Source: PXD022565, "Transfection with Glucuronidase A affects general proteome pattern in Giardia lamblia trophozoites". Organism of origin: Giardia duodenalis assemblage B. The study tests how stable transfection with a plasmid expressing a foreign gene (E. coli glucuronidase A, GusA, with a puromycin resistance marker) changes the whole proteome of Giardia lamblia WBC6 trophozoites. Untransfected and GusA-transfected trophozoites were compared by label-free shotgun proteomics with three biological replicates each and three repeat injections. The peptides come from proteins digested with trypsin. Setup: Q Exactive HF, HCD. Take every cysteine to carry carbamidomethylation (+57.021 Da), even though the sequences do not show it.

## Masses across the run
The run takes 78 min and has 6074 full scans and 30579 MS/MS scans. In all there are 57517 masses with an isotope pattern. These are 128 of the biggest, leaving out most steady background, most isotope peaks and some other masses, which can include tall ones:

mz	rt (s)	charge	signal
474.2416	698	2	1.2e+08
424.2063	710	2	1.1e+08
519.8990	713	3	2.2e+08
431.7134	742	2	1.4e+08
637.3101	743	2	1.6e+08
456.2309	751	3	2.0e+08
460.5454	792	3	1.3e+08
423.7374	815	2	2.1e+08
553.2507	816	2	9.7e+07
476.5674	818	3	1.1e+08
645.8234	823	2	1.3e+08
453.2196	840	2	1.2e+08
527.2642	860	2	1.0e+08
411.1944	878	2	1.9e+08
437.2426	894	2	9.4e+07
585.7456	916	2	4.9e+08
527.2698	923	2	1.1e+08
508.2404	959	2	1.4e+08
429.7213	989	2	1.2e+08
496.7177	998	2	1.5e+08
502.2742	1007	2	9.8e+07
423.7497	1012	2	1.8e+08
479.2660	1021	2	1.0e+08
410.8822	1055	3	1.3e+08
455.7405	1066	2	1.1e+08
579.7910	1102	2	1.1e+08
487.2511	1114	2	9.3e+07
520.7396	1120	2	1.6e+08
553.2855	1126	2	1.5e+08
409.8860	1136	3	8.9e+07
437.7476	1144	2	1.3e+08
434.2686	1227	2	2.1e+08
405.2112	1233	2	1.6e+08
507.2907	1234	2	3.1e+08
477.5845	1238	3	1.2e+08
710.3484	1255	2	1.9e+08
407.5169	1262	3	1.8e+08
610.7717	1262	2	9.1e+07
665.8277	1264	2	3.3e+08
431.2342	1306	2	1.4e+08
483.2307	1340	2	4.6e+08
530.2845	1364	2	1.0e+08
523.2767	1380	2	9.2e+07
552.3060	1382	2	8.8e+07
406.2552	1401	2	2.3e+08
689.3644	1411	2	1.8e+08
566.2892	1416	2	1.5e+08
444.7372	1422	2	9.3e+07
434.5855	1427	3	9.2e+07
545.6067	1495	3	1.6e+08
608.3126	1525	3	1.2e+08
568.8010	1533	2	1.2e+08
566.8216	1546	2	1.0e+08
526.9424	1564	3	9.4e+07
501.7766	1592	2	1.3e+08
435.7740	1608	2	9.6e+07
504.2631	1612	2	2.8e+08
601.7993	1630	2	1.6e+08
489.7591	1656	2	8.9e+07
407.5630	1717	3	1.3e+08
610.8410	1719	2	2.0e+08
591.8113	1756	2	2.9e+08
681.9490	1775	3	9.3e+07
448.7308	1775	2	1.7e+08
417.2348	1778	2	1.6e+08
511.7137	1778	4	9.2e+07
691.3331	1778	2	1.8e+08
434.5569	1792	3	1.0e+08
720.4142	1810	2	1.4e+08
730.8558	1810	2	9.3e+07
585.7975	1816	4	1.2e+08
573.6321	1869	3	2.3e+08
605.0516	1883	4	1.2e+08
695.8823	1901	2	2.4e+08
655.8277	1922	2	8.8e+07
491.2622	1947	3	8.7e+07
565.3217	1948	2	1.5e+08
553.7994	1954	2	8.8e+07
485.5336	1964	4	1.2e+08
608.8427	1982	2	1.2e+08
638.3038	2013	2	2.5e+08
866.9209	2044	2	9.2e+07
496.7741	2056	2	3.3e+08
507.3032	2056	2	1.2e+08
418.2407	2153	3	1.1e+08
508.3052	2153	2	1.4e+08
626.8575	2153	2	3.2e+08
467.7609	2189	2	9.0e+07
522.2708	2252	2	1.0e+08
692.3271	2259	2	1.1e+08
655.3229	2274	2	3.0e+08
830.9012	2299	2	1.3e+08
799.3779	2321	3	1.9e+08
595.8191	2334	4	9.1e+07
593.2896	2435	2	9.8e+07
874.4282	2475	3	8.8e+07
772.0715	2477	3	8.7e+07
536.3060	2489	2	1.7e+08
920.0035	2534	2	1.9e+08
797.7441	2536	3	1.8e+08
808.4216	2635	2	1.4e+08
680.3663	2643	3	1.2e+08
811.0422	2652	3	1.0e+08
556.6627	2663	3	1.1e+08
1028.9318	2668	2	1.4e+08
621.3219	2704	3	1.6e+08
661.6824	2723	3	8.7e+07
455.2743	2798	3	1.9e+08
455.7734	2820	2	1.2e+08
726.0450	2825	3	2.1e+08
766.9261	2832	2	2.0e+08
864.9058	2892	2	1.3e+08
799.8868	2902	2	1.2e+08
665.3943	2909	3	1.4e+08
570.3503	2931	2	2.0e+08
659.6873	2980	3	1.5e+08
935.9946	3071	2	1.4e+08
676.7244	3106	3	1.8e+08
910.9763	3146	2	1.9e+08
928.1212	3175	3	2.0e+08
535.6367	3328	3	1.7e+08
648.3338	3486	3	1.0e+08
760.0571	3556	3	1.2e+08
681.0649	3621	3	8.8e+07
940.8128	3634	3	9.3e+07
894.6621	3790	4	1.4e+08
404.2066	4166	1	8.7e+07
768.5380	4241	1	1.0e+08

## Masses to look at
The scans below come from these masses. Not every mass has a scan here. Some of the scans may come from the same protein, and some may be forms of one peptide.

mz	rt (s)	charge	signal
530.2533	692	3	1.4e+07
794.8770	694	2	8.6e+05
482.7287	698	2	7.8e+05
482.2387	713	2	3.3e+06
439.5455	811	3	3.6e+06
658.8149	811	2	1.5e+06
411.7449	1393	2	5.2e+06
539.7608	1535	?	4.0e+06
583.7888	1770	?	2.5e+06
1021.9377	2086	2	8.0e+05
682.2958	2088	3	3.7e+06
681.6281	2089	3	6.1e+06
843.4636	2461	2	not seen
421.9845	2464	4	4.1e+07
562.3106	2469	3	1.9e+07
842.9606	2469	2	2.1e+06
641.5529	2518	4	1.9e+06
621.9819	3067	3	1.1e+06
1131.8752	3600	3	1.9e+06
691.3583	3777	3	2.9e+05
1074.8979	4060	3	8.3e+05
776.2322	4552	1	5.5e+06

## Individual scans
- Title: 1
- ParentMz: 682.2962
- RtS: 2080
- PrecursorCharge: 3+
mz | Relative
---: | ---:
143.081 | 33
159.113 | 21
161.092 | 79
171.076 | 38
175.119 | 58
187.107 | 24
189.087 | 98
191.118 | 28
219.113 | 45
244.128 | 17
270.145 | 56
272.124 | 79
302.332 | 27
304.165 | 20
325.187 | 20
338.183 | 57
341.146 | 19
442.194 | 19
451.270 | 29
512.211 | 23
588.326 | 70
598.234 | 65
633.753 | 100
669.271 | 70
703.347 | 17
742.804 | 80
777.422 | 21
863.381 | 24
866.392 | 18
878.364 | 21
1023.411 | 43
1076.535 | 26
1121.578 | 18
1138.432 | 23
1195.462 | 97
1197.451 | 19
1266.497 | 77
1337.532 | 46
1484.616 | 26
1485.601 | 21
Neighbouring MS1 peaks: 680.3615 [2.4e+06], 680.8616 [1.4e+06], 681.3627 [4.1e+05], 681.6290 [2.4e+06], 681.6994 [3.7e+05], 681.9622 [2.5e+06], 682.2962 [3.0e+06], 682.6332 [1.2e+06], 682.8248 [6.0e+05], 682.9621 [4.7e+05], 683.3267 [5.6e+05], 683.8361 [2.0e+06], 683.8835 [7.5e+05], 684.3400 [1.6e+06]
Candidate peptides: {"TSVDGVFAAGDCCDHLYR selected as M+2": "very strong"}
Protein: Thioredoxin reductase (QR46_0434, A0A132NZT6)
Assignments: 143.08: internal AA; 159.11: internal SV-CO; 161.09: a2; 171.08: b2-H2O; 175.12: y1; 187.11: internal SV; 189.09: b2; 191.12: internal FA-CO; 219.11: internal FA; 270.15: b3-H2O; 272.12: internal VDG; 304.17: internal GVF; 338.18: y2; 442.19: b5-H2O; 451.27: y3; 512.21: y7^2; 588.33: y4; 598.23: y9^2; 633.75: y10^2; 669.27: y11^2; 703.35: y5; 742.80: y12^2; 863.38: y6; 878.36: y15^2; 1023.41: y7; 1138.43: y8; 1195.46: y9; 1266.50: y10; 1337.53: y11; 1484.62: y12

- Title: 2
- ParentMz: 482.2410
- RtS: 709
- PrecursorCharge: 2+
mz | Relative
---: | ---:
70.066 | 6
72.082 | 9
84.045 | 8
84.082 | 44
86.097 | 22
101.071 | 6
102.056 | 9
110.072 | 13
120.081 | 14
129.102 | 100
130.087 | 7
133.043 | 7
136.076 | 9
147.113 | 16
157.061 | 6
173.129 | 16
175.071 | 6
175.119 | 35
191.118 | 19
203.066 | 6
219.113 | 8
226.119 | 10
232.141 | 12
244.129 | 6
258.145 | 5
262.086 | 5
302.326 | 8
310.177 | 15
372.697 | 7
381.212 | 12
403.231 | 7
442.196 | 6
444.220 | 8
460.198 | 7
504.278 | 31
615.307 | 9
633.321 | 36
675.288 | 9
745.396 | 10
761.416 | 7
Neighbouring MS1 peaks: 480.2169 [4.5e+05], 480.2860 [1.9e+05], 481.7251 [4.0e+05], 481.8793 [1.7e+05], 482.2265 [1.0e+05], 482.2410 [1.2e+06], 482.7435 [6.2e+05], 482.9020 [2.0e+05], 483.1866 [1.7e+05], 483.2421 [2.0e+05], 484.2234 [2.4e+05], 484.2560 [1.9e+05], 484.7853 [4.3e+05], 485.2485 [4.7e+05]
Candidate peptides: {"SDKETLDR": "very strong"}
Assignments: 84.05: imm. E-H2O; 84.08: imm. K-NH3; 86.10: imm. L/I; 102.06: imm. E; 175.07: a2; 175.12: y1; 203.07: b2; 244.13: y4-NH3^2; 372.70: y6-NH3^2; 381.21: y6^2; 403.23: y3; 442.20: b4-H2O; 504.28: y4; 615.31: y5-H2O; 633.32: y5; 761.42: y6

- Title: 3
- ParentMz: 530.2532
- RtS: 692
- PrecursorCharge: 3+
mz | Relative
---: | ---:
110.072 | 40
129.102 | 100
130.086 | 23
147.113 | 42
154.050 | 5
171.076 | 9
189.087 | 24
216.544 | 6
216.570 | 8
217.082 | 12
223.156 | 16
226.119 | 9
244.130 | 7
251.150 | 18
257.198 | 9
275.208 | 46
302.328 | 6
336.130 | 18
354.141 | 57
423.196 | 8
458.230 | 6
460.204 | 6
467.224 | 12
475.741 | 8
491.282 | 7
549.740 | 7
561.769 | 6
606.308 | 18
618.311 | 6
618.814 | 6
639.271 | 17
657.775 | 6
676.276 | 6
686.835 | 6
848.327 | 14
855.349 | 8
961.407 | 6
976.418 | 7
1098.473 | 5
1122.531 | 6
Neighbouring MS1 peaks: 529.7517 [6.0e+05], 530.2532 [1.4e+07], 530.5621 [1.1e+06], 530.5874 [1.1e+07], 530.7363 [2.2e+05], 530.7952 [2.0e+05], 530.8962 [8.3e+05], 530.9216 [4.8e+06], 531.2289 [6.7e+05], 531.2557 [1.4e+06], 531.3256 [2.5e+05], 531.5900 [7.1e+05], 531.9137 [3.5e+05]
Candidate peptides: {"SEHIGDTDKDTDKK": "very strong"}
Assignments: 110.07: imm. H; 129.10: y1-H2O; 130.09: y1-NH3; 147.11: y1; 189.09: a2; 217.08: b2; 223.16: internal HI-CO; 244.13: internal DK; 251.15: internal HI; 257.20: y2-H2O; 275.21: y2; 336.13: b3-H2O; 354.14: b3; 423.20: internal HIGD; 458.23: y12^3; 460.20: internal DTDK; 467.22: b4; 475.74: y8^2; 491.28: y4; 549.74: b10^2; 561.77: y10^2; 606.31: y5; 618.31: y11^2; 618.81: y11^2 M+1; 639.27: b6; 657.78: b12^2; 686.84: y12^2; 855.35: b8; 1098.47: b10; 1122.53: y10

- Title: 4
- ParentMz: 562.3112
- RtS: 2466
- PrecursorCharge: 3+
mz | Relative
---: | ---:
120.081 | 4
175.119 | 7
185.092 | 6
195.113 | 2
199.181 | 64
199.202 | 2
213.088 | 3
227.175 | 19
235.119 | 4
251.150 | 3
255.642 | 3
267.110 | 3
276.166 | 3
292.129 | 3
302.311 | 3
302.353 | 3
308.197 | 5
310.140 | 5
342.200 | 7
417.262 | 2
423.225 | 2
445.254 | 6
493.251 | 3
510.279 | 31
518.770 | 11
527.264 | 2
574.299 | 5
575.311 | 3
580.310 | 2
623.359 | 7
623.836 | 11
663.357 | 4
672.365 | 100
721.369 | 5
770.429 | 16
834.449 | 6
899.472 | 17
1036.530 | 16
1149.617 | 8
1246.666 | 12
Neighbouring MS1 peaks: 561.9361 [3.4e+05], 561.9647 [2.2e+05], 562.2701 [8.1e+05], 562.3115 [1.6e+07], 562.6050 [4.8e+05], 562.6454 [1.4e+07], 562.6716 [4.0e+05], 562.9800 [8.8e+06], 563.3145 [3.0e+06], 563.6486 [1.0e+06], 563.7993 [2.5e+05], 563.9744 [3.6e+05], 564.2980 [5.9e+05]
Candidate peptides: {"LLDPPLHEFLPHTR": "very strong"}
Assignments: 120.08: imm. F; 175.12: y1; 185.09: internal DP-CO; 195.11: internal PP; 199.18: a2; 213.09: internal DP; 227.18: b2; 235.12: internal PH; 251.15: internal LH; 255.64: y4^2; 267.11: internal HE; 276.17: y2; 308.20: internal PPL; 310.14: internal DPP; 342.20: b3; 423.23: internal LDPP; 445.25: internal PPLH; 493.25: y4-NH3; 510.28: y4; 518.77: y8^2; 527.26: internal LHEF; 574.30: internal PPLHE; 575.31: y9^2; 623.36: y5; 623.84: y10^2; 663.36: y11-H2O^2; 672.37: y11^2; 721.37: y12-NH3^2; 770.43: y6; 899.47: y7; 1036.53: y8; 1149.62: y9; 1246.67: y10

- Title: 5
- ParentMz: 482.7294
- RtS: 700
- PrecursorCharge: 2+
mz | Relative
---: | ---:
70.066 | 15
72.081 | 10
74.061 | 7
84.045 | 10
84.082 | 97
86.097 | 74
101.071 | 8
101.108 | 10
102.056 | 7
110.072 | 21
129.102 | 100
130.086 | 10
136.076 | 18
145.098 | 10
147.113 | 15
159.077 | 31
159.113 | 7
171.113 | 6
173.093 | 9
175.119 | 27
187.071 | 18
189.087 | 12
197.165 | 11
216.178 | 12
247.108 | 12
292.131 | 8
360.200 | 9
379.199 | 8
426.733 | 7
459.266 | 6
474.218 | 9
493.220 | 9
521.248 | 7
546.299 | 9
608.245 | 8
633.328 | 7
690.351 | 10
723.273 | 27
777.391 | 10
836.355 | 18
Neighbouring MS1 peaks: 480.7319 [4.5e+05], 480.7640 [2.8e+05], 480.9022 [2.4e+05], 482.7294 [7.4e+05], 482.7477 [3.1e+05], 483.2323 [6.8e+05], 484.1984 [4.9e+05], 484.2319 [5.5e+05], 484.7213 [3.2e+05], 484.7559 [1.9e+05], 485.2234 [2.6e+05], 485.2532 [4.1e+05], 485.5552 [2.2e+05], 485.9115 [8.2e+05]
Candidate peptides: {"KIDDCSAR": "very strong"}
Assignments: 84.08: imm. K-NH3; 86.10: imm. L/I; 101.11: a1; 175.12: y1; 474.22: prec-NH3^2; 493.22: y4; 608.25: y5; 723.27: y6; 836.36: y7

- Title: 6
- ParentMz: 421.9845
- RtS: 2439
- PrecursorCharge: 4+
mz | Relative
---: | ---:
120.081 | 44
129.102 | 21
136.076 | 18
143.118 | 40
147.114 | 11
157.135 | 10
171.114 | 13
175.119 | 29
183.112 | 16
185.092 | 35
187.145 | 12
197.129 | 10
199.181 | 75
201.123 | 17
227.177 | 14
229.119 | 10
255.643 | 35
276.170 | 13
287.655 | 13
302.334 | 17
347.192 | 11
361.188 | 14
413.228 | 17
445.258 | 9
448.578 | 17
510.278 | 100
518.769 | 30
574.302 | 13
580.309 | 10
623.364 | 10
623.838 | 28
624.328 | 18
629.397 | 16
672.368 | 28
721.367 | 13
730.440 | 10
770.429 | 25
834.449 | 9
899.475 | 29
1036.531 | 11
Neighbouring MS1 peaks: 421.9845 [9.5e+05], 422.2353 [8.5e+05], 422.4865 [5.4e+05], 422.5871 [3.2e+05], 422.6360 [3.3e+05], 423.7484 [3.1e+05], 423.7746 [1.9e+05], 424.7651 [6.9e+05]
The same neutral mass as scan 4, in a different charge state and at about the same time. Shared peaks include that scan's y4^2, y5, y6, y7, y8, y8^2, y10^2 and y11^2.
Candidate peptides: {"LLDPPLHEFLPHTR": "very strong"}
Assignments: 120.08: imm. F; 175.12: y1; 199.18: a2; 201.12: internal LD-CO; 227.18: b2; 229.12: internal LD; 255.64: y4^2; 276.17: y2; 413.23: y3; 445.26: internal PPLH; 448.58: y11^3; 510.28: y4; 518.77: y8^2; 574.30: internal PPLHE; 623.36: y5; 623.84: y10^2; 672.37: y11^2; 721.37: y12-NH3^2; 770.43: y6; 899.48: y7; 1036.53: y8

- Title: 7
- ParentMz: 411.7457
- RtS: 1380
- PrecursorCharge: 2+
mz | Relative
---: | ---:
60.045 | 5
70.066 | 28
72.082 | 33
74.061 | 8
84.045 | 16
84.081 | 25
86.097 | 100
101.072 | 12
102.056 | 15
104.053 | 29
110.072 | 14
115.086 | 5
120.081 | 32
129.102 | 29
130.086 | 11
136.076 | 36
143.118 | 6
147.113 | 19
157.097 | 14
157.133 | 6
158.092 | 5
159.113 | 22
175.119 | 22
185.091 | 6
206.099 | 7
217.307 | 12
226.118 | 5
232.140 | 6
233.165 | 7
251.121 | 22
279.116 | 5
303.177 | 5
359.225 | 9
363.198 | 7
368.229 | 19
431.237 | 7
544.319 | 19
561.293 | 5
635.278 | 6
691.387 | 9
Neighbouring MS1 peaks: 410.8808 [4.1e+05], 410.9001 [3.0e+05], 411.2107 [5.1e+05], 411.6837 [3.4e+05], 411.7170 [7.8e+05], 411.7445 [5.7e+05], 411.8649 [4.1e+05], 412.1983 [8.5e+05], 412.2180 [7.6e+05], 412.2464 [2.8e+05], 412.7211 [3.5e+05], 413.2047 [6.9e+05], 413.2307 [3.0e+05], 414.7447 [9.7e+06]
Candidate peptides: no peptide assigned

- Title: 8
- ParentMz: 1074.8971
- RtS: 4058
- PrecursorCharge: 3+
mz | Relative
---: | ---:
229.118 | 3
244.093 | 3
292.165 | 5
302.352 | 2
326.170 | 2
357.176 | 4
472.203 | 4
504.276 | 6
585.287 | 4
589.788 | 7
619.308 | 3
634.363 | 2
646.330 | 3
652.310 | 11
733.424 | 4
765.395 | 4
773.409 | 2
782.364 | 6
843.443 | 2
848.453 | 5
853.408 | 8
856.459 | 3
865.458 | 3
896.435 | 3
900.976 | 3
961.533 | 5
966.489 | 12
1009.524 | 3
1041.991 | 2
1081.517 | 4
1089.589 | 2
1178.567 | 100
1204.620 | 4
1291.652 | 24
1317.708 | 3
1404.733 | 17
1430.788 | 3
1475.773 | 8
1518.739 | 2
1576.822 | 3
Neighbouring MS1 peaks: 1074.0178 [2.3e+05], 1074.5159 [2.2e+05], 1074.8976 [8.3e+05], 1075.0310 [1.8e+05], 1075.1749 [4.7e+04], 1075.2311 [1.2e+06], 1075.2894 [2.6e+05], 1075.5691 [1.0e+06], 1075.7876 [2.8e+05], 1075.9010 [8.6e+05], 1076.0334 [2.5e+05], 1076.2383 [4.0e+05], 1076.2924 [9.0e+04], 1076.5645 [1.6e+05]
Candidate peptides: {"YKVGSVVDIQDILDTTAILPDLAYDEISR": "very strong"}
Assignments: 229.12: internal DI; 244.09: internal QD; 292.17: b2; 326.17: internal LPD; 357.18: internal DIQ; 472.20: internal DIQD; 504.28: y4; 589.79: y10^2; 619.31: y5; 634.36: b6; 646.33: y11^2; 733.42: b7; 773.41: b14^2; 782.36: y6; 848.45: b8; 853.41: y7; 865.46: b16-H2O^2; 900.98: b17-H2O^2; 961.53: b9; 966.49: y8; 1081.52: y9; 1089.59: b10; 1178.57: y10; 1204.62: b11; 1291.65: y11; 1317.71: b12; 1404.73: y12; 1430.79: b13; 1475.77: y13; 1576.82: y14

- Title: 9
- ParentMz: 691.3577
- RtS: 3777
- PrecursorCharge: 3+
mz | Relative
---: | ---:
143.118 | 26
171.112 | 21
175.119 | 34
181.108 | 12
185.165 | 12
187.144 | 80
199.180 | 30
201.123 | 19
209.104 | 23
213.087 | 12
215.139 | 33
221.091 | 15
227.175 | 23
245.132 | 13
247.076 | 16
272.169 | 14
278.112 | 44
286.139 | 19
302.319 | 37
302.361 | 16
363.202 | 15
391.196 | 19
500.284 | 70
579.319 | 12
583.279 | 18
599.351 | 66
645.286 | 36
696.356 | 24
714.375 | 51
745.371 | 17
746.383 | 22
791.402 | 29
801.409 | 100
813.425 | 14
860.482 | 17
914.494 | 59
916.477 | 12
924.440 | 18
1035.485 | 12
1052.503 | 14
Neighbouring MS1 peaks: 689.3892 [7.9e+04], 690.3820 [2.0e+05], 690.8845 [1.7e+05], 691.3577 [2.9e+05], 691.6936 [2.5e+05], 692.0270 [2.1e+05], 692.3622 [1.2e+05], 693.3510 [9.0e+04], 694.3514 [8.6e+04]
Candidate peptides: {"TIEAEGLVMDVLSDVPVER": "strong"}
Assignments: 143.12: internal GL-CO; 171.11: internal GL; 175.12: y1; 187.14: a2; 201.12: internal LS; 215.14: b2; 247.08: internal MD; 500.28: y4; 599.35: y5; 696.36: b7-H2O; 801.41: y7; 914.49: y8

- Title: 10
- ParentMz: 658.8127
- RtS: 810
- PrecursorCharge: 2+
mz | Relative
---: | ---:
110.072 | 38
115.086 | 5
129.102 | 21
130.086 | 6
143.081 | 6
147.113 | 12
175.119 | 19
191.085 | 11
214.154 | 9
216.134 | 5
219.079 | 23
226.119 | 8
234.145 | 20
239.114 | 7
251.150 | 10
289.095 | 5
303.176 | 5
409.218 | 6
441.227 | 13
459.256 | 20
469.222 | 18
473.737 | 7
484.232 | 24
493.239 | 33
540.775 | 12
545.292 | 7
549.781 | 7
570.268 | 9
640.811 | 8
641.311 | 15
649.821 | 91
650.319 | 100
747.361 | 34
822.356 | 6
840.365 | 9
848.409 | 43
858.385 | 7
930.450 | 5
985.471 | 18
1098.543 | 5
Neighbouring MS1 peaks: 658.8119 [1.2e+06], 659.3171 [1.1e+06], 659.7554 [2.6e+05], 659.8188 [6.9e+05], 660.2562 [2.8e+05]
Candidate peptides: {"SMLHTGGSSPQSK": "strong"}
Assignments: 110.07: imm. H; 129.10: y1-H2O; 130.09: y1-NH3; 147.11: y1; 191.09: a2; 216.13: y2-H2O; 219.08: b2; 226.12: internal PQ; 234.15: y2; 239.11: internal HT; 251.15: internal LH; 409.22: internal LHTG; 441.23: a4; 459.26: y4; 469.22: b4; 484.23: y10-H2O^2; 493.24: y10^2; 540.78: y11-H2O^2; 549.78: y11^2; 570.27: b5; 747.36: y8; 840.37: b9-H2O; 848.41: y9; 858.39: b9; 985.47: y10; 1098.54: y11

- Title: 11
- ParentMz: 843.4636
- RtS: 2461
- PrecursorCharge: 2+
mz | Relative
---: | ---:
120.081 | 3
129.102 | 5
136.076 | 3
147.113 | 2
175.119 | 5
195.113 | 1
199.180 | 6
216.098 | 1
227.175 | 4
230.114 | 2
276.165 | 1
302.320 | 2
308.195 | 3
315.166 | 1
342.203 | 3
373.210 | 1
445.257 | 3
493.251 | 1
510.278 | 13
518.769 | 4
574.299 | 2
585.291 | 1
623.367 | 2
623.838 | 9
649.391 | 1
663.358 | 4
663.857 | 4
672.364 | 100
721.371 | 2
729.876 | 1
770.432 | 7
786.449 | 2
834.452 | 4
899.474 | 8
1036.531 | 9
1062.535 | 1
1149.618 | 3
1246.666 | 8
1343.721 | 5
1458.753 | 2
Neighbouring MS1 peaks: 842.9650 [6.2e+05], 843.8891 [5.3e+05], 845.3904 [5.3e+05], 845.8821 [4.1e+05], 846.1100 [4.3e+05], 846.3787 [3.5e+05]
Candidate peptides: {"LLDPPLHEFLPHTR selected as M+1": "very strong"}
Assignments: 120.08: imm. F; 175.12: y1; 195.11: internal PP; 199.18: a2; 227.18: b2; 276.17: y2; 308.20: internal PPL; 342.20: b3; 445.26: internal PPLH; 493.25: y4-NH3; 510.28: y4; 518.77: y8^2; 574.30: internal PPLHE; 623.37: y5; 623.84: y10^2; 649.39: b6; 663.36: y11-H2O^2; 663.86: y11-NH3^2; 672.36: y11^2; 721.37: y12-NH3^2; 729.88: y12^2; 770.43: y6; 786.45: b7; 834.45: prec-NH3^2; 899.47: y7; 1036.53: y8; 1149.62: y9; 1246.67: y10; 1343.72: y11; 1458.75: y12

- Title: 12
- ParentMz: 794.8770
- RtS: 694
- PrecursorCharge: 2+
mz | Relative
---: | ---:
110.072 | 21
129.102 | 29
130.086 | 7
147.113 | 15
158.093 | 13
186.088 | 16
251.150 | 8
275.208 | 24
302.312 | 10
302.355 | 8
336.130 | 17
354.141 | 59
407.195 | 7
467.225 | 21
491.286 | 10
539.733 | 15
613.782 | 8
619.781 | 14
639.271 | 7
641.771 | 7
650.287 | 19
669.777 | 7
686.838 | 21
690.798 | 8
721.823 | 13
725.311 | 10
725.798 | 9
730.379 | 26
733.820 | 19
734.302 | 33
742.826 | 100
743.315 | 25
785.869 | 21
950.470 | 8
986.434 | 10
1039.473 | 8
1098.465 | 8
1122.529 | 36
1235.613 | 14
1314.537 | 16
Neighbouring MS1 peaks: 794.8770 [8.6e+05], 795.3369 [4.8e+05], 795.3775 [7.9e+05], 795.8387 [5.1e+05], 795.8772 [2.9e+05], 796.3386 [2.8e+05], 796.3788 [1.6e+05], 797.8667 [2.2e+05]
The same neutral mass as scan 3, in a different charge state and at about the same time. Shared peaks include scan 3's b4, b6, b10, y1, y2, y4, y10 and y12^2.
Candidate peptides: {"SEHIGDTDKDTDKK": "very strong"}
Assignments: 110.07: imm. H; 129.10: y1-H2O; 130.09: y1-NH3; 147.11: y1; 251.15: internal HI; 275.21: y2; 336.13: b3-H2O; 354.14: b3; 467.23: b4; 491.29: y4; 639.27: b6; 686.84: y12^2; 721.82: b13^2; 785.87: prec-H2O^2; 950.47: y8; 1098.47: b10; 1122.53: y10; 1235.61: y11; 1314.54: b12

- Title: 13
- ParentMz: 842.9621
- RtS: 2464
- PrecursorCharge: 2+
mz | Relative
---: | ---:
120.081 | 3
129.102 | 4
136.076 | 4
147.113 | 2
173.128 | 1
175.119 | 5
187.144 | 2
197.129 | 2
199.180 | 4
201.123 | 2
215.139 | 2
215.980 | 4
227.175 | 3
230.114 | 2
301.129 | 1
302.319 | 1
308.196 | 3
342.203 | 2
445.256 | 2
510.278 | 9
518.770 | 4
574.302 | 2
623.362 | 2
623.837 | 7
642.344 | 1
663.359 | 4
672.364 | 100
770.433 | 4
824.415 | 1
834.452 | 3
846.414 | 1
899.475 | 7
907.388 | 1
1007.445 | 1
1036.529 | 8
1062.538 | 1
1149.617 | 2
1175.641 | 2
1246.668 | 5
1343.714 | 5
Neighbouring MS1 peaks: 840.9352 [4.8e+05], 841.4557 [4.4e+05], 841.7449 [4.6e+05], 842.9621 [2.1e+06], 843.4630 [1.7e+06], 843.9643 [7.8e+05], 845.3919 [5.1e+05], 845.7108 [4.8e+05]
The same neutral mass as scan 6, at another charge and at about the same time. The peaks in common include scan 6's y4, y5, y6, y7, y8, y8^2, y10^2 and y11^2.
Candidate peptides: {"LLDPPLHEFLPHTR": "very strong"}
Assignments: 120.08: imm. F; 175.12: y1; 199.18: a2; 227.18: b2; 308.20: internal PPL; 342.20: b3; 445.26: internal PPLH; 510.28: y4; 518.77: y8^2; 574.30: internal PPLHE; 623.36: y5; 623.84: y10^2; 663.36: y11-H2O^2; 672.36: y11^2; 770.43: y6; 834.45: prec-NH3^2; 899.48: y7; 1036.53: y8; 1149.62: y9; 1175.64: b10; 1246.67: y10; 1343.71: y11

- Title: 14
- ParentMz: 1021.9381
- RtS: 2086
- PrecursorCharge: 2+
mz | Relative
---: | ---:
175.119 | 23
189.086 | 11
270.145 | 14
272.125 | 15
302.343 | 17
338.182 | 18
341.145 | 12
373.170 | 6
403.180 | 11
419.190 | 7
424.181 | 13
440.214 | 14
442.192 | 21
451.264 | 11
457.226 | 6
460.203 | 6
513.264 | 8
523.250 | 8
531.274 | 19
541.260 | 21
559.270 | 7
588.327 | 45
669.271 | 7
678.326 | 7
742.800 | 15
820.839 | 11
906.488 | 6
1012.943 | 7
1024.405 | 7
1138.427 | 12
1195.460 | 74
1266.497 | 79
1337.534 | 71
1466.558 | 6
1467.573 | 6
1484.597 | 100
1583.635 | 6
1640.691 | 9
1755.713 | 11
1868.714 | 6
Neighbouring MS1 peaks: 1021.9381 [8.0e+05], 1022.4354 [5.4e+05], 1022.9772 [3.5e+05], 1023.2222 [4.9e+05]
Candidate peptides: {"TSVDGVFAAGDCCDHLYR": "very strong"}
Protein: Thioredoxin reductase (QR46_0434, A0A132NZT6)
Assignments: 175.12: y1; 189.09: b2; 270.15: b3-H2O; 272.13: internal VDG; 338.18: y2; 403.18: b4; 419.19: internal DGVF; 442.19: b5-H2O; 451.26: y3; 460.20: b5; 531.27: a6; 541.26: b6-H2O; 559.27: b6; 588.33: y4; 669.27: y11^2; 742.80: y12^2; 820.84: y14^2; 1138.43: y8; 1195.46: y9; 1266.50: y10; 1337.53: y11; 1467.57: y12-NH3; 1484.60: y12; 1640.69: y14; 1755.71: y15

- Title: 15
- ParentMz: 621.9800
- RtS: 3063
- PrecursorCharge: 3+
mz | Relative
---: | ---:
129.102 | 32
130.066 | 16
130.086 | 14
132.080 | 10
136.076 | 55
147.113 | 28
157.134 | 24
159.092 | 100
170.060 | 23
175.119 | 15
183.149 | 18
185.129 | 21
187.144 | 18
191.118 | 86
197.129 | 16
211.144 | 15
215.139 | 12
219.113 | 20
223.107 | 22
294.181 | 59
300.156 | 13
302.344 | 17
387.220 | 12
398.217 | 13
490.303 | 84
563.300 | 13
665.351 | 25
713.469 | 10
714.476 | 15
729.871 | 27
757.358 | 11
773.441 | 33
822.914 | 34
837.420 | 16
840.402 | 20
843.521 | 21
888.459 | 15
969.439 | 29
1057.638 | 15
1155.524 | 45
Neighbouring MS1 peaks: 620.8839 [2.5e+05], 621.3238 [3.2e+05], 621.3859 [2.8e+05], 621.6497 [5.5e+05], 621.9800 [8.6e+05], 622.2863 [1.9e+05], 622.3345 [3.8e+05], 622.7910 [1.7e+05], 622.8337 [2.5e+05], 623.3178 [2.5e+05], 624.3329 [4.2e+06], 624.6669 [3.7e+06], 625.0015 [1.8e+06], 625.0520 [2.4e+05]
Candidate peptides: {"AFWEAVRDPWDPVFK selected as M+1": "very strong"}
Assignments: 129.10: y1-H2O; 130.09: y1-NH3; 147.11: y1; 159.09: imm. W; 191.12: a2; 197.13: y3^2; 219.11: b2; 294.18: y2; 300.16: internal EAV; 490.30: y4; 665.35: y11^2; 729.87: y12^2; 822.91: y13^2; 888.46: y7

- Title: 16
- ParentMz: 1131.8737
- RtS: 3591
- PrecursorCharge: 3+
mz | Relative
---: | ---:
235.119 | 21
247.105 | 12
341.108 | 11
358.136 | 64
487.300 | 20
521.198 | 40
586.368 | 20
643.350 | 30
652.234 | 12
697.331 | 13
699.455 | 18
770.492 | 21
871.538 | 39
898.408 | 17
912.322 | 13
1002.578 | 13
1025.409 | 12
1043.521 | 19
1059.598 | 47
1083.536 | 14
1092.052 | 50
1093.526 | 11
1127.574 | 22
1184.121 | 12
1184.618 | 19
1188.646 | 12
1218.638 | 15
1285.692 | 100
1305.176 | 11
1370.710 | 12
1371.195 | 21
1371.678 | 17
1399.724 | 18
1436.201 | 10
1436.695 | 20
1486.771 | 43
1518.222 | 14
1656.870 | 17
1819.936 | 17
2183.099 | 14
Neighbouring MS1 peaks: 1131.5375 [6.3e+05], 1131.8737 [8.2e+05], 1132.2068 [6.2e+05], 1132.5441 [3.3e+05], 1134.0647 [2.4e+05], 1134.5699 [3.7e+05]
Candidate peptides: {"NDQYMMEILAPHEYGISNPEGMTALVQAIR selected as M+2": "very strong"}
Assignments: 235.12: internal PH; 341.11: b3-NH3; 358.14: b3; 487.30: y4; 521.20: b4; 586.37: y5; 643.35: y12^2; 652.23: b5; 697.33: internal PHEYGI; 699.46: y6; 770.49: y7; 871.54: y8; 912.32: b7; 1002.58: y9; 1025.41: b8; 1043.52: y19^2; 1059.60: y10; 1083.54: y20-NH3^2; 1092.05: y20^2; 1127.57: y21^2; 1184.12: y22^2; 1184.62: y22^2 M+1; 1188.65: y11; 1285.69: y12; 1305.18: y24^2; 1370.71: y25^2; 1399.72: y13; 1436.20: y26^2; 1436.70: y26^2 M+1; 1486.77: y14; 1656.87: y16; 1819.94: y17; 2183.10: y20

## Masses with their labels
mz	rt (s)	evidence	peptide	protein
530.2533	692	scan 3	SEHIGDTDKDTDKK	-
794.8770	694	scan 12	SEHIGDTDKDTDKK	-
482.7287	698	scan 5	KIDDCSAR	-
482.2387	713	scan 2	SDKETLDR	-
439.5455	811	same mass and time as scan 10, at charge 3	SMLHTGGSSPQSK	-
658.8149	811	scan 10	SMLHTGGSSPQSK	-
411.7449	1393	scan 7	not assigned	-
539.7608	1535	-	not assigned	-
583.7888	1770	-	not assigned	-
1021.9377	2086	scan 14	TSVDGVFAAGDCCDHLYR	Thioredoxin reductase (A0A132NZT6)
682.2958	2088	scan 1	TSVDGVFAAGDCCDHLYR selected as M+2	Thioredoxin reductase (A0A132NZT6)
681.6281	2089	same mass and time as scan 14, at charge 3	TSVDGVFAAGDCCDHLYR	Thioredoxin reductase (A0A132NZT6)
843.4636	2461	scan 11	LLDPPLHEFLPHTR selected as M+1	-
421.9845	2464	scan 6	LLDPPLHEFLPHTR	-
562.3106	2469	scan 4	LLDPPLHEFLPHTR	-
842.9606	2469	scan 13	LLDPPLHEFLPHTR	-
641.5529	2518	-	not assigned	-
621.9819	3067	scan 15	AFWEAVRDPWDPVFK selected as M+1	-
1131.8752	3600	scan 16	NDQYMMEILAPHEYGISNPEGMTALVQAIR selected as M+2	-
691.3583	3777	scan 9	TIEAEGLVMDVLSDVPVER	-
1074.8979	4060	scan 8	YKVGSVVDIQDILDTTAILPDLAYDEISR	-
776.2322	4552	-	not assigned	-